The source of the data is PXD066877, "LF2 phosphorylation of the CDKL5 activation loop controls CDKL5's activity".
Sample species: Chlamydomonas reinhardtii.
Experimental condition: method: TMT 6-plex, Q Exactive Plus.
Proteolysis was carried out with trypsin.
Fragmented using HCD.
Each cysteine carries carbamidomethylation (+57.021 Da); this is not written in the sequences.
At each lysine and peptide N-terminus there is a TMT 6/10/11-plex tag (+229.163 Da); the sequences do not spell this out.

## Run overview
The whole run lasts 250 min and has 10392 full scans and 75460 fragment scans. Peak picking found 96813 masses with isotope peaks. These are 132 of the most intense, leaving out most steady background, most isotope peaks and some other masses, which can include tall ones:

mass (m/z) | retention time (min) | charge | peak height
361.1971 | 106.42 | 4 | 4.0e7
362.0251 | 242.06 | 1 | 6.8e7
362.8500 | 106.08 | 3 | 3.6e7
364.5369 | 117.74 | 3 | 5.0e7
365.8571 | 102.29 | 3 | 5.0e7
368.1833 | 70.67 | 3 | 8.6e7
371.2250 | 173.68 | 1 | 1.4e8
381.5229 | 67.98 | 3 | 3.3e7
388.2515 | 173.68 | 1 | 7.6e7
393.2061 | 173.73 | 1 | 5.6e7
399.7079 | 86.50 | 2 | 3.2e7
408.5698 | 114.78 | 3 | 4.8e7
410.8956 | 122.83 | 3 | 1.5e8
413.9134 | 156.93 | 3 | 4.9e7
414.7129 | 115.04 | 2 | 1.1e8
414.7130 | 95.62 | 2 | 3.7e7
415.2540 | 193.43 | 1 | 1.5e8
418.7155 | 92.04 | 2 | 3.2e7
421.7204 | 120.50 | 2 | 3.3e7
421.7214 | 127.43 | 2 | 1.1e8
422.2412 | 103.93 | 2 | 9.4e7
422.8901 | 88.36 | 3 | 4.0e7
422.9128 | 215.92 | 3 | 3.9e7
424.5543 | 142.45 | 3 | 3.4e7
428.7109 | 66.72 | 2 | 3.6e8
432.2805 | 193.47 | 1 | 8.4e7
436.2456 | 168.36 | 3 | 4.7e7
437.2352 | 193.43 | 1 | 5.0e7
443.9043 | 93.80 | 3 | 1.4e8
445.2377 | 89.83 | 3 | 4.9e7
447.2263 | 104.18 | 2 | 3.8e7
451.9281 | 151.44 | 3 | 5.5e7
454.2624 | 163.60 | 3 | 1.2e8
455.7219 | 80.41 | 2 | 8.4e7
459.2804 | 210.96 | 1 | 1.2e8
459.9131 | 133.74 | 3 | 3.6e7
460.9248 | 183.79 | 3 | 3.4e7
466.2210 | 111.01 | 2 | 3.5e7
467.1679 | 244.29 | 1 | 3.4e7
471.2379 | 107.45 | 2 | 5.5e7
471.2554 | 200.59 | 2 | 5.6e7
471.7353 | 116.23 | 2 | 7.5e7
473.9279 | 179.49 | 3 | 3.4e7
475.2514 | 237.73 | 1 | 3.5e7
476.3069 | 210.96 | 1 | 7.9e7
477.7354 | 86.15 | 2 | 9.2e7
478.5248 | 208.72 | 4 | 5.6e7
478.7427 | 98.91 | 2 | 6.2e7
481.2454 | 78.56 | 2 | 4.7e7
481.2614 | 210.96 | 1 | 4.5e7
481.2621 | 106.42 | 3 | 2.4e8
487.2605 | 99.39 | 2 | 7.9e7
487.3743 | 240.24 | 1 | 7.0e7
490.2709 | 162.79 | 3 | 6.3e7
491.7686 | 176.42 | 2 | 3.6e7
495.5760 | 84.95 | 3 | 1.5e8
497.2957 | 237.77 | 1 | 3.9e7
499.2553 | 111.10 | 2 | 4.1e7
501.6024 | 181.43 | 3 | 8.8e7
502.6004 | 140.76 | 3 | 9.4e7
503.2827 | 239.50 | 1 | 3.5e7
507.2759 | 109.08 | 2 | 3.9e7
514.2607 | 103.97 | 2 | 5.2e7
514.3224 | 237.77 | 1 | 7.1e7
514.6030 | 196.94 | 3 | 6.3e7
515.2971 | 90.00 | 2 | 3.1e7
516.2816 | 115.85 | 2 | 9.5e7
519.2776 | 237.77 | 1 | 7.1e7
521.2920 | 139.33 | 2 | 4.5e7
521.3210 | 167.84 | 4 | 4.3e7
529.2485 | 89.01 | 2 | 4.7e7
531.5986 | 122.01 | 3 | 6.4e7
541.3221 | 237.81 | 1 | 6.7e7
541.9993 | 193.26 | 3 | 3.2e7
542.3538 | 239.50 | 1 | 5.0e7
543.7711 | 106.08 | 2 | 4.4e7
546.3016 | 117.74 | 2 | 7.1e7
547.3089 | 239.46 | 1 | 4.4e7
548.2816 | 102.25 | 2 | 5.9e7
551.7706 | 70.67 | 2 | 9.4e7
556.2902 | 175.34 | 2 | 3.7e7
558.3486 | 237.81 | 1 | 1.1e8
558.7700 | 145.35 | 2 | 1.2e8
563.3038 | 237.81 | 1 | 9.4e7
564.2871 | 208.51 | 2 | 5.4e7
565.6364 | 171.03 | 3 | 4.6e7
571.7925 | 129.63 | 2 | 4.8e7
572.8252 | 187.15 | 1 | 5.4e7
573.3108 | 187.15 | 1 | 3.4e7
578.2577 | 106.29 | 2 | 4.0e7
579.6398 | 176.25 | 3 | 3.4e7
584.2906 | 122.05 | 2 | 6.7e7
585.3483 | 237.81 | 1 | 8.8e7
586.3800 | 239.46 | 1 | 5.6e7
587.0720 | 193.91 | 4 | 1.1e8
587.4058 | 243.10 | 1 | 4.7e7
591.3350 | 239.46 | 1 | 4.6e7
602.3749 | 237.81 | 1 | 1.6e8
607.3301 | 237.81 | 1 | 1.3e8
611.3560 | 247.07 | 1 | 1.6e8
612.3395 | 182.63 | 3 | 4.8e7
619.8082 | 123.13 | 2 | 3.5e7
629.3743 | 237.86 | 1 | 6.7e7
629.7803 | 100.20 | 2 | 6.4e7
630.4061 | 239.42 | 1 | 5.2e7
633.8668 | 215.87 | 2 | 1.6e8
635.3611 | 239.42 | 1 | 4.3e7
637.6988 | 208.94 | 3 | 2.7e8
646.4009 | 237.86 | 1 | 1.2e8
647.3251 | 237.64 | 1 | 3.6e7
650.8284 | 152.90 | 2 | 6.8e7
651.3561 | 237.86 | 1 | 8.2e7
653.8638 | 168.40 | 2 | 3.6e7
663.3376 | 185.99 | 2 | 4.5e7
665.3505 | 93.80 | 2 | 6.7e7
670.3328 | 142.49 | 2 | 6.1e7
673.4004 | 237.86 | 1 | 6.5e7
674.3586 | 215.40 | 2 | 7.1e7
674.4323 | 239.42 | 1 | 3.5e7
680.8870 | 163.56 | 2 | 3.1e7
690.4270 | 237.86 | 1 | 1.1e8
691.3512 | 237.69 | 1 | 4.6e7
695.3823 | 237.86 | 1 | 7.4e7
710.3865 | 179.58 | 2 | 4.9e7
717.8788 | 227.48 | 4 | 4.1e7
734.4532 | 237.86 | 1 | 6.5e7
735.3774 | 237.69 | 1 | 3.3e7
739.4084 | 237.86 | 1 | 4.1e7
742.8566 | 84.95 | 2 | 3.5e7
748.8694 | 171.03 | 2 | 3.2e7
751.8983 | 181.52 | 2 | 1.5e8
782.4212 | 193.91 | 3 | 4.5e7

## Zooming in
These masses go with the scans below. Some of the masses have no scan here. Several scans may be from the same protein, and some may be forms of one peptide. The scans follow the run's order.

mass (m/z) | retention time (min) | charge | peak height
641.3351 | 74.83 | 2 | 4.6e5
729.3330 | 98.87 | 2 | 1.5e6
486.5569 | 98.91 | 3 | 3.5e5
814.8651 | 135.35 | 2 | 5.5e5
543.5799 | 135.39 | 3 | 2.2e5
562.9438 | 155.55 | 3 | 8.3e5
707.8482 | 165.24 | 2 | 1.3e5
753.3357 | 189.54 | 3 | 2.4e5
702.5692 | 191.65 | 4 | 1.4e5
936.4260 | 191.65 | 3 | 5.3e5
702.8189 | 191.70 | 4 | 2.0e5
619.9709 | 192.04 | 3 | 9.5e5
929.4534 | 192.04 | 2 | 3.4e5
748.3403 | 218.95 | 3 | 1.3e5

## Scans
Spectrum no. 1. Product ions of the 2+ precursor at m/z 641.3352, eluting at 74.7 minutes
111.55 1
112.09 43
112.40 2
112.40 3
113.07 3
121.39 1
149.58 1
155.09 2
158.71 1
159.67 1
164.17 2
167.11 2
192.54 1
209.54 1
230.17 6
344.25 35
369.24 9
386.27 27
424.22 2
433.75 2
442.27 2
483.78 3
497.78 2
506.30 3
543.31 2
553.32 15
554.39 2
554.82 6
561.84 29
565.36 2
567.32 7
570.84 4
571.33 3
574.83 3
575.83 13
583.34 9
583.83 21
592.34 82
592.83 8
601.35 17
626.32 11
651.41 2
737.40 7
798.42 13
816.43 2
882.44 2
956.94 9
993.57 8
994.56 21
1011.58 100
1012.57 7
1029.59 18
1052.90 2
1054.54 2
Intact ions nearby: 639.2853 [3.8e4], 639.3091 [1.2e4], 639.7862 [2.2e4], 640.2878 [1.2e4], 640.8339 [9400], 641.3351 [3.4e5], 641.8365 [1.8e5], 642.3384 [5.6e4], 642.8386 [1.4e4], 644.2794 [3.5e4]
Proposed peptide: unassigned

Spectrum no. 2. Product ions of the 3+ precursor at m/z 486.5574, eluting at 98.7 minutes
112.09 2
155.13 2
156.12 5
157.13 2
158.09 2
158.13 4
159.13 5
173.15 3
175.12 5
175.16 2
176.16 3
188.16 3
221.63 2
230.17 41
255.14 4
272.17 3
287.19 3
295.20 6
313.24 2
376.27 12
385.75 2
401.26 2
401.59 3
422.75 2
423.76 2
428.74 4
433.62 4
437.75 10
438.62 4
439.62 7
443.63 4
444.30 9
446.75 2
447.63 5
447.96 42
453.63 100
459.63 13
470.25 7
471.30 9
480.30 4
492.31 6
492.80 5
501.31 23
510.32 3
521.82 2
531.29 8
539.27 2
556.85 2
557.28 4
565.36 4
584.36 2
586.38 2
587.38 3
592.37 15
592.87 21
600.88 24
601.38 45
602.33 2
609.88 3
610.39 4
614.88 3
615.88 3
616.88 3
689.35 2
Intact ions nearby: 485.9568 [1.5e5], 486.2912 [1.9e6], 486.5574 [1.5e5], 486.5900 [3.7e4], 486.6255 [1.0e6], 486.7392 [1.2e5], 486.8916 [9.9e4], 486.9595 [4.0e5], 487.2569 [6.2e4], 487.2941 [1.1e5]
Proposed peptide: GGS(ph)GSNSASATPR
Chance of being right: 0.45
Could also be: GGSGS(ph)NSASATPR (confidence 0.40); something else (confidence 0.15)
From: Uncharacterized protein (CHLRE_03g159000v5, A0A2K3DW89)
Explained peaks (best match): 175.12 (y1), 272.17 (y2), 531.29 (y5), 602.33 (y6), 689.35 (y7), 287.19 (b1), 158.09 (y1-17), 255.14 (y2-17), 470.25 (b4-98), 557.28 (b5-98), 112.09 (R-17 immonium), 230.17 (tag ion)

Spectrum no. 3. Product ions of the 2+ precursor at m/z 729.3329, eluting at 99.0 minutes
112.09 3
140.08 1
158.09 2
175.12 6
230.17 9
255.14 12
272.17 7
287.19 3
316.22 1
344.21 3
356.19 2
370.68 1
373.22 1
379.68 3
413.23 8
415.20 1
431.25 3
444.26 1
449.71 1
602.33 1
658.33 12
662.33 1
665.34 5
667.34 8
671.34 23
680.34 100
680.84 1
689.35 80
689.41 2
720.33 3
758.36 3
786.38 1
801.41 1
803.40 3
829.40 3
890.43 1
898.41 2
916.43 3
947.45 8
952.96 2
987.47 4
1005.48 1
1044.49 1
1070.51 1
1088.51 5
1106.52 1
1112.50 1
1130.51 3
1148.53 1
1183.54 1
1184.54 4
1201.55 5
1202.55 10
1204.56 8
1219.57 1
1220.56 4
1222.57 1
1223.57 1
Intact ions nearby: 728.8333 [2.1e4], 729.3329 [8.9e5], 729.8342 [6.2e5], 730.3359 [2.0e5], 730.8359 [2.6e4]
Proposed peptide: GGS(ph)GSNSASATPR
Chance of being right: 0.98
From: Uncharacterized protein (CHLRE_03g159000v5, A0A2K3DW89)
Explained peaks: 175.12 (y1), 272.17 (y2), 373.22 (y3), 444.26 (y4), 602.33 (y6), 803.40 (y8), 890.43 (y9), 947.45 (y10), 287.19 (b1), 344.21 (b2), 158.09 (y1-17), 255.14 (y2-17), 356.19 (y3-17), 786.38 (y8-17), 413.23 (b3-98), 671.34 (b6-98), 758.36 (b7-98), 829.40 (b8-98), 916.43 (b9-98), 987.47 (b10-98), 1088.51 (b11-98), 316.22 (a2), 680.34 (parent-98^2), 720.33 (parent-18^2), 112.09 (R-17 immonium), 230.17 (tag ion)

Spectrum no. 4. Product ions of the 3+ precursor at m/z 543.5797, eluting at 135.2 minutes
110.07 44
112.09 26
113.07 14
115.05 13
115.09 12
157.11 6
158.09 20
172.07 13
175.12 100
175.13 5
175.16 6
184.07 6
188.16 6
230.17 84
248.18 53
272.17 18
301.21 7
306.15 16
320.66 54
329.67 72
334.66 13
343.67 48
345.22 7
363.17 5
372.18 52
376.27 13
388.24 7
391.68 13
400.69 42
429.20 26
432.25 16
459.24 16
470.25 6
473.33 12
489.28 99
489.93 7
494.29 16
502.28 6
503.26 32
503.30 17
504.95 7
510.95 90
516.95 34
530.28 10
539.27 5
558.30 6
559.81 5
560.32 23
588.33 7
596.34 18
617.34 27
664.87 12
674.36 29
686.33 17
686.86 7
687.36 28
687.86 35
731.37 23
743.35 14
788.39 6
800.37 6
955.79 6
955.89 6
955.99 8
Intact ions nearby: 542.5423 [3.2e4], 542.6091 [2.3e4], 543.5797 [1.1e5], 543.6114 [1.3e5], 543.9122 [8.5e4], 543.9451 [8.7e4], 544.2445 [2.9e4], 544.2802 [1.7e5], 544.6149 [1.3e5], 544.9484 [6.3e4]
Proposed peptide: ASDGS(ph)GGGGGGAGSGLR
Chance of being right: 0.99
From: Uncharacterized protein (CHLRE_03g159000v5, A0A2K3DW89)
Explained peaks: 175.12 (y1), 345.22 (y3), 432.25 (y4), 489.28 (y5), 560.32 (y6), 617.34 (y7), 674.36 (y8), 731.37 (y9), 788.39 (y10), 301.21 (b1), 388.24 (b2), 503.26 (b3), 157.11 (y1-18), 158.09 (y1-17), 686.33 (b6-98), 743.35 (b7-98), 800.37 (b8-98), 172.07 (int(GGG)), 112.09 (R-17 immonium), 230.17 (tag ion)

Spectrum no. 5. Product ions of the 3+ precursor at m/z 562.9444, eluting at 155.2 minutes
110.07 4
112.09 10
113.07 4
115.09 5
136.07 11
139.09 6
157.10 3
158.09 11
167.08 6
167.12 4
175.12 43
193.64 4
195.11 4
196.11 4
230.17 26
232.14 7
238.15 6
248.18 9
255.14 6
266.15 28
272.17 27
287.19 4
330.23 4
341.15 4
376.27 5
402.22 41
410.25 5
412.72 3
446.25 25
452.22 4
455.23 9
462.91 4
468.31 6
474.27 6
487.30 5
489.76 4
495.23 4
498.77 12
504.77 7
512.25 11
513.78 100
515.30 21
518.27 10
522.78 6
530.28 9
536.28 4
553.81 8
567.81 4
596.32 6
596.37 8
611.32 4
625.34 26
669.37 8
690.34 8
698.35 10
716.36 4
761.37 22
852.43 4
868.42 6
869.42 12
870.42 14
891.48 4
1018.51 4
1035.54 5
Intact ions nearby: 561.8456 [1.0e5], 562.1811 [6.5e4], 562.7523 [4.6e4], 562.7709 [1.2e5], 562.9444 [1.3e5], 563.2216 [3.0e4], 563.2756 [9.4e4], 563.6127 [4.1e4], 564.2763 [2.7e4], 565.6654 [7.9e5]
Proposed peptide: RVQYDSGVGGS(ph)PR
Chance of being right: 0.99
From: Uncharacterized protein (CHLRE_03g159000v5, A0A2K3DW89)
Explained peaks: 175.12 (y1), 272.17 (y2), 193.64 (b1^2), 891.48 (b5), 446.25 (b5^2), 489.76 (b6^2), 1035.54 (b7), 518.27 (b7^2), 567.81 (b8^2), 596.32 (b9^2), 158.09 (y1-17), 255.14 (y2-17), 455.23 (y5-98), 611.32 (y7-98), 698.35 (y8-98), 468.31 (b2-17), 596.37 (b3-17), 1018.51 (b7-17), 530.28 (parent-98^3), 112.09 (R-17 immonium), 136.07 (Y immonium), 230.17 (tag ion)

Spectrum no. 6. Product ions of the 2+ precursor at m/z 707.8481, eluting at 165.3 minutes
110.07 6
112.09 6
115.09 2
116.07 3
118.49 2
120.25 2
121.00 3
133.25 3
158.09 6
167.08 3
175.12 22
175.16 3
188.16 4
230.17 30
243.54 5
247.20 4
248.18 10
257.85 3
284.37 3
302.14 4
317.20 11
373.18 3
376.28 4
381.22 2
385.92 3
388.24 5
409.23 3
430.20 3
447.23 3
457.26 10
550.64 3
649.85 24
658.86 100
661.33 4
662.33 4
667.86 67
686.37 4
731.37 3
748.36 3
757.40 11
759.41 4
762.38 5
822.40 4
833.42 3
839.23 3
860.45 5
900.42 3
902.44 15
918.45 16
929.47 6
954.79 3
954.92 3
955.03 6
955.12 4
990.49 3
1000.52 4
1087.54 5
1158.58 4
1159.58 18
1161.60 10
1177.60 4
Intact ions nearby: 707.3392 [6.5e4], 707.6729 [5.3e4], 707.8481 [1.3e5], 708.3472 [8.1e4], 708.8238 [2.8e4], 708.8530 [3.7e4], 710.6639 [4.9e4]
Proposed peptide: SAS(ph)TGAALGAGSR
Chance of being right: 0.98
From: C2HC/C3H-type domain-containing protein (CHLRE_04g217952v5, A0A2K3DTK5)
Explained peaks: 175.12 (y1), 447.23 (y5), 759.41 (y9), 860.45 (y10), 317.20 (b1), 388.24 (b2), 158.09 (y1-17), 302.14 (y3-17), 373.18 (y4-17), 430.20 (y5-17), 929.47 (y11-98), 1000.52 (y12-98), 457.26 (b3-98), 686.37 (b6-98), 757.40 (b7-98), 658.86 (parent-98^2), 112.09 (R-17 immonium), 230.17 (tag ion)

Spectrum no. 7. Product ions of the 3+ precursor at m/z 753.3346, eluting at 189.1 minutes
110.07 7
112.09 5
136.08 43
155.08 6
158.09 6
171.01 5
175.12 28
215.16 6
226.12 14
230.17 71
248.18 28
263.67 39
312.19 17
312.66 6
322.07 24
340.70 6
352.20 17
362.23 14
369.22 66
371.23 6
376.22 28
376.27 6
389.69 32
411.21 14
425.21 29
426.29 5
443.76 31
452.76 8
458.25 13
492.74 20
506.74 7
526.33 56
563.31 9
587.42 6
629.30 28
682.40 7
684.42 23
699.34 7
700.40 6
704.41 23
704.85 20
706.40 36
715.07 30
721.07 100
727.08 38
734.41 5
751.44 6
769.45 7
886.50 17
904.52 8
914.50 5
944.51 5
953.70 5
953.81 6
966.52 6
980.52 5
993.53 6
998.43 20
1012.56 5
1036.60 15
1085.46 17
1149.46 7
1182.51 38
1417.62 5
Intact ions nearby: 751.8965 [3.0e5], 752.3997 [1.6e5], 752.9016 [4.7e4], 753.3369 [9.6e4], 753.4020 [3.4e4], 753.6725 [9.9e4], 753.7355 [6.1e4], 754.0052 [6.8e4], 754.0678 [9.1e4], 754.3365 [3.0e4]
Proposed peptide: RAS(ph)PGAYPSGGGM(ox)DMEPPR
Chance of being right: 0.98
From: C2HC/C3H-type domain-containing protein (CHLRE_04g217952v5, A0A2K3DTK5)
Explained peaks: 175.12 (y1), 369.22 (y3), 629.30 (y5), 1149.46 (y11), 312.66 (b3^2), 389.69 (b5^2), 425.21 (b6^2), 506.74 (b7^2), 158.09 (y1-17), 352.20 (y3-17), 998.43 (y10-64), 1085.46 (y11-64), 1182.51 (y12-64), 526.33 (b3-98), 263.67 (b3-98^2), 312.19 (b4-98^2), 340.70 (b5-98^2), 751.44 (b6-98), 376.22 (b6-98^2), 914.50 (b7-98), 226.12 (int(PGA)), 112.09 (R-17 immonium), 136.08 (Y immonium), 230.17 (tag ion)

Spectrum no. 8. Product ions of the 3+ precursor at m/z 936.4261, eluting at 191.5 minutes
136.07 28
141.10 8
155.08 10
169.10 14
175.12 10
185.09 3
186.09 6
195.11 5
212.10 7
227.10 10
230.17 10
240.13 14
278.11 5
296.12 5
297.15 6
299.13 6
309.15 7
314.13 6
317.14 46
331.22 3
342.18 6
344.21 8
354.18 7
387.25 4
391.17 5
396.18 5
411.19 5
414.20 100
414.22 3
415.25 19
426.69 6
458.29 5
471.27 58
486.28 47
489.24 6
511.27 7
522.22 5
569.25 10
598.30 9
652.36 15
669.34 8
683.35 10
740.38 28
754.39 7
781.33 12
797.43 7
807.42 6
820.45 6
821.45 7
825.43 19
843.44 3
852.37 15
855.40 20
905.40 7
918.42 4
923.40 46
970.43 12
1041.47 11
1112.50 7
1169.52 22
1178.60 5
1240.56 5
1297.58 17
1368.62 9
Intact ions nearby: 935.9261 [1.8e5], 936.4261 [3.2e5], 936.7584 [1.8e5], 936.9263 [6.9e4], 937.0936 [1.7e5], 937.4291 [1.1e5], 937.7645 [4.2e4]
Proposed peptide: TGT(ph)PDAAPAAGGYAGAGAADDAASHQAR
Chance of being right: 0.85
Could also be: T(ph)GTPDAAPAAGGYAGAGAADDAASHQAR (confidence 0.10)
From: C2HC/C3H-type domain-containing protein (CHLRE_04g217952v5, A0A2K3DTK5)
Explained peaks (best match): 175.12 (y1), 511.27 (y4), 598.30 (y5), 669.34 (y6), 740.38 (y7), 855.40 (y8), 970.43 (y9), 1041.47 (y10), 1112.50 (y11), 1169.52 (y12), 1240.56 (y13), 1297.58 (y14), 1368.62 (y15), 331.22 (b1), 569.25 (b3), 781.33 (b5), 852.37 (b6), 923.40 (b7), 471.27 (b3-98), 683.35 (b5-98), 754.39 (b6-98), 825.43 (b7-98), 905.40 (b7-18), 1178.60 (b12-98), 141.10 (int(AP-28)), 169.10 (int(AP)), 186.09 (int(AGG)), 240.13 (int(AAP)), 278.11 (int(GGY)), 297.15 (int(PAAG)), 354.18 (int(PAAGG)), 136.07 (Y immonium), 230.17 (tag ion)

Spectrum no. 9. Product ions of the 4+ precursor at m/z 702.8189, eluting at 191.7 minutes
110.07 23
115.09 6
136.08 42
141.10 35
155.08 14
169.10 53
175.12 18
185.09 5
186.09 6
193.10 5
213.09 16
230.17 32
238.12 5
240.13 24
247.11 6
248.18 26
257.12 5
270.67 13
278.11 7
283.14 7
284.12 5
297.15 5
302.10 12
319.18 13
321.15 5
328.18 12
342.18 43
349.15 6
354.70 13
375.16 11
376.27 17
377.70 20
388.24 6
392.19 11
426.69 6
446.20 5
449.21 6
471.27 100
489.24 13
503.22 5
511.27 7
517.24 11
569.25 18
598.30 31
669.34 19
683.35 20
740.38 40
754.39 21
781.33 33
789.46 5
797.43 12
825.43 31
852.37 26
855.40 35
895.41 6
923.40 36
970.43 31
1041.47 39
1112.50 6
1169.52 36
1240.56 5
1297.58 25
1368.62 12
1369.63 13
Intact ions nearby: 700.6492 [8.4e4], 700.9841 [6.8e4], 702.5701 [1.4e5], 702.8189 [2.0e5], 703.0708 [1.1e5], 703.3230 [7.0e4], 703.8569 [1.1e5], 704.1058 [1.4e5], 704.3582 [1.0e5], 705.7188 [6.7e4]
Proposed peptide: TGT(ph)PDAAPAAGGYAGAGAADDAASHQAR at M+1
Chance of being right: 0.98
From: C2HC/C3H-type domain-containing protein (CHLRE_04g217952v5, A0A2K3DTK5)
Explained peaks: 175.12 (y1), 511.27 (y4), 598.30 (y5), 669.34 (y6), 740.38 (y7), 855.40 (y8), 970.43 (y9), 1041.47 (y10), 1112.50 (y11), 1169.52 (y12), 1240.56 (y13), 1297.58 (y14), 1368.62 (y15), 388.24 (b2), 569.25 (b3), 781.33 (b5), 852.37 (b6), 923.40 (b7), 471.27 (b3-98), 683.35 (b5-98), 754.39 (b6-98), 825.43 (b7-98), 895.41 (a7), 141.10 (int(AP-28)), 169.10 (int(AP)), 185.09 (int(PD-28)), 186.09 (int(AGG)), 213.09 (int(PD)), 240.13 (int(AAP)), 257.12 (int(AAGG)), 278.11 (int(GGY)), 284.12 (int(PDA)), 297.15 (int(PAAG)), 302.10 (int(ADD)), 349.15 (int(AGGY)), 517.24 (int(PAAGGY)), 110.07 (H immonium), 136.08 (Y immonium), 230.17 (tag ion), 1369.63 (y15 isotope)

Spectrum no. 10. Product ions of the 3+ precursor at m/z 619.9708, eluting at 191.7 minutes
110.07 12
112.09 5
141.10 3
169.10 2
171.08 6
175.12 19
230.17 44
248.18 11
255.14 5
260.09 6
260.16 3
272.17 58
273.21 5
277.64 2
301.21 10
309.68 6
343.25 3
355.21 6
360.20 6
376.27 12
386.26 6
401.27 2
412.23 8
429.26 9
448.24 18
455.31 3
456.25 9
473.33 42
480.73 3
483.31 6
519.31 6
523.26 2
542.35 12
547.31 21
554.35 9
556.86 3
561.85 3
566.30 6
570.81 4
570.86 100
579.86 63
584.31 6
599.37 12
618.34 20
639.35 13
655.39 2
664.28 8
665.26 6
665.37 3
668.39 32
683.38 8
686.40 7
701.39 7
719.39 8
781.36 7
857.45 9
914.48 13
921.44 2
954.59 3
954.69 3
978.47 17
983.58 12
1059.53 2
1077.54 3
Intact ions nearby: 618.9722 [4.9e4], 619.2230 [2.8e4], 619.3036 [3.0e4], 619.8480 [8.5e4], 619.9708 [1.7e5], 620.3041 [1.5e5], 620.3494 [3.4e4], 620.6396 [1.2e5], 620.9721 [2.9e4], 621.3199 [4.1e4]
Proposed peptide: AM(ox)VATSDGVVQTT(ph)PR
Chance of being right: 0.98
From: Uncharacterized protein (CHLRE_03g159000v5, A0A2K3DW89)
Explained peaks: 175.12 (y1), 272.17 (y2), 781.36 (y6), 301.21 (b1), 448.24 (b2), 547.31 (b3), 618.34 (b4), 719.39 (b5), 978.47 (b8), 1077.54 (b9), 255.14 (y2-17), 355.21 (y3-98), 456.25 (y4-98), 584.31 (y5-98), 664.28 (y5-18), 665.26 (y5-17), 683.38 (y6-98), 483.31 (b3-64), 554.35 (b4-64), 655.39 (b5-64), 857.45 (b7-64), 914.48 (b8-64), 1059.53 (b9-18), 273.21 (a1), 519.31 (a3), 260.09 (int(SDG)), 112.09 (R-17 immonium), 230.17 (tag ion)

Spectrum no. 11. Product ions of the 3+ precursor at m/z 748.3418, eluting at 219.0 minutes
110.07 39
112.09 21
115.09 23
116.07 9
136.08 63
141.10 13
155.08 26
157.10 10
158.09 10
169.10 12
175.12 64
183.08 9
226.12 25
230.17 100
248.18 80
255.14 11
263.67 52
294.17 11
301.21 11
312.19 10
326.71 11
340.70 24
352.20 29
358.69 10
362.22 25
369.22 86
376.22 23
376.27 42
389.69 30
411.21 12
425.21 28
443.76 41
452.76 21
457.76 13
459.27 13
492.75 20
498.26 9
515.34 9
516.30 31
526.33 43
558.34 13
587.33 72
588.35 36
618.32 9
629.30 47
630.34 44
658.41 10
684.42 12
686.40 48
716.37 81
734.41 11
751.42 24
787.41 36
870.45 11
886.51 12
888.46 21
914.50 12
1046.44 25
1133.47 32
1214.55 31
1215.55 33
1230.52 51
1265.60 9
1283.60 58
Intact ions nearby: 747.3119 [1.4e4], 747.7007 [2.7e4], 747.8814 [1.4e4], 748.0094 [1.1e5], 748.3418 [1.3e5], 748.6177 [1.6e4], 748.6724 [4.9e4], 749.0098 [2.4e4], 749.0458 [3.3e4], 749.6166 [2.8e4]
Proposed peptide: RAS(ph)PGAYPSGGGMDMEPPR at M+1
Chance of being right: 0.99
From: C2HC/C3H-type domain-containing protein (CHLRE_04g217952v5, A0A2K3DTK5)
Explained peaks: 175.12 (y1), 369.22 (y3), 498.26 (y4), 629.30 (y5), 1046.44 (y10), 1133.47 (y11), 1230.52 (y12), 389.69 (b5^2), 425.21 (b6^2), 158.09 (y1-17), 255.14 (y2-17), 352.20 (y3-17), 526.33 (b3-98), 263.67 (b3-98^2), 312.19 (b4-98^2), 340.70 (b5-98^2), 376.22 (b6-98^2), 914.50 (b7-98), 457.76 (b7-98^2), 226.12 (int(PGA)), 112.09 (R-17 immonium), 136.08 (Y immonium), 230.17 (tag ion)

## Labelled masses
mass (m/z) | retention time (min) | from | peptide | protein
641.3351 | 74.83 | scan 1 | unknown | -
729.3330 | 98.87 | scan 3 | GGS(ph)GSNSASATPR | Uncharacterized protein (A0A2K3DW89)
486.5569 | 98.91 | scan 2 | GGS(ph)GSNSASATPR (site uncertain) | Uncharacterized protein (A0A2K3DW89)
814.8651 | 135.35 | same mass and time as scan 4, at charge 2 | ASDGS(ph)GGGGGGAGSGLR | Uncharacterized protein (A0A2K3DW89)
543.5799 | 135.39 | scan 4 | ASDGS(ph)GGGGGGAGSGLR | Uncharacterized protein (A0A2K3DW89)
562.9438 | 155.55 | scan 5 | RVQYDSGVGGS(ph)PR | Uncharacterized protein (A0A2K3DW89)
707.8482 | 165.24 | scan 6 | SAS(ph)TGAALGAGSR | C2HC/C3H-type domain-containing protein (A0A2K3DTK5)
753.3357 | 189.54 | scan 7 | RAS(ph)PGAYPSGGGM(ox)DMEPPR | C2HC/C3H-type domain-containing protein (A0A2K3DTK5)
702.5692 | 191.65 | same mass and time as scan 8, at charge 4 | TGT(ph)PDAAPAAGGYAGAGAADDAASHQAR (site uncertain) | C2HC/C3H-type domain-containing protein (A0A2K3DTK5)
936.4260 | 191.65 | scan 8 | TGT(ph)PDAAPAAGGYAGAGAADDAASHQAR (site uncertain) | C2HC/C3H-type domain-containing protein (A0A2K3DTK5)
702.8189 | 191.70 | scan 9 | TGT(ph)PDAAPAAGGYAGAGAADDAASHQAR at M+1 | C2HC/C3H-type domain-containing protein (A0A2K3DTK5)
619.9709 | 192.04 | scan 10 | AM(ox)VATSDGVVQTT(ph)PR | Uncharacterized protein (A0A2K3DW89)
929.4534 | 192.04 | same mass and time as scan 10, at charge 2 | AM(ox)VATSDGVVQTT(ph)PR | Uncharacterized protein (A0A2K3DW89)
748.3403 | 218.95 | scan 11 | RAS(ph)PGAYPSGGGMDMEPPR at M+1 | C2HC/C3H-type domain-containing protein (A0A2K3DTK5)

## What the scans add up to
- Scans 2, 3, 4, 5 and 10: 4 peptides of Uncharacterized protein (CHLRE_03g159000v5, A0A2K3DW89). These scans cover residues 112-124, 191-203, 352-368 and 960-974 of its 1798 residues.
- Scans 6, 7, 8, 9 and 11: 3 peptides of C2HC/C3H-type domain-containing protein (CHLRE_04g217952v5, A0A2K3DTK5). These scans cover residues 30-57, 61-79 and 235-247 of its 587 residues.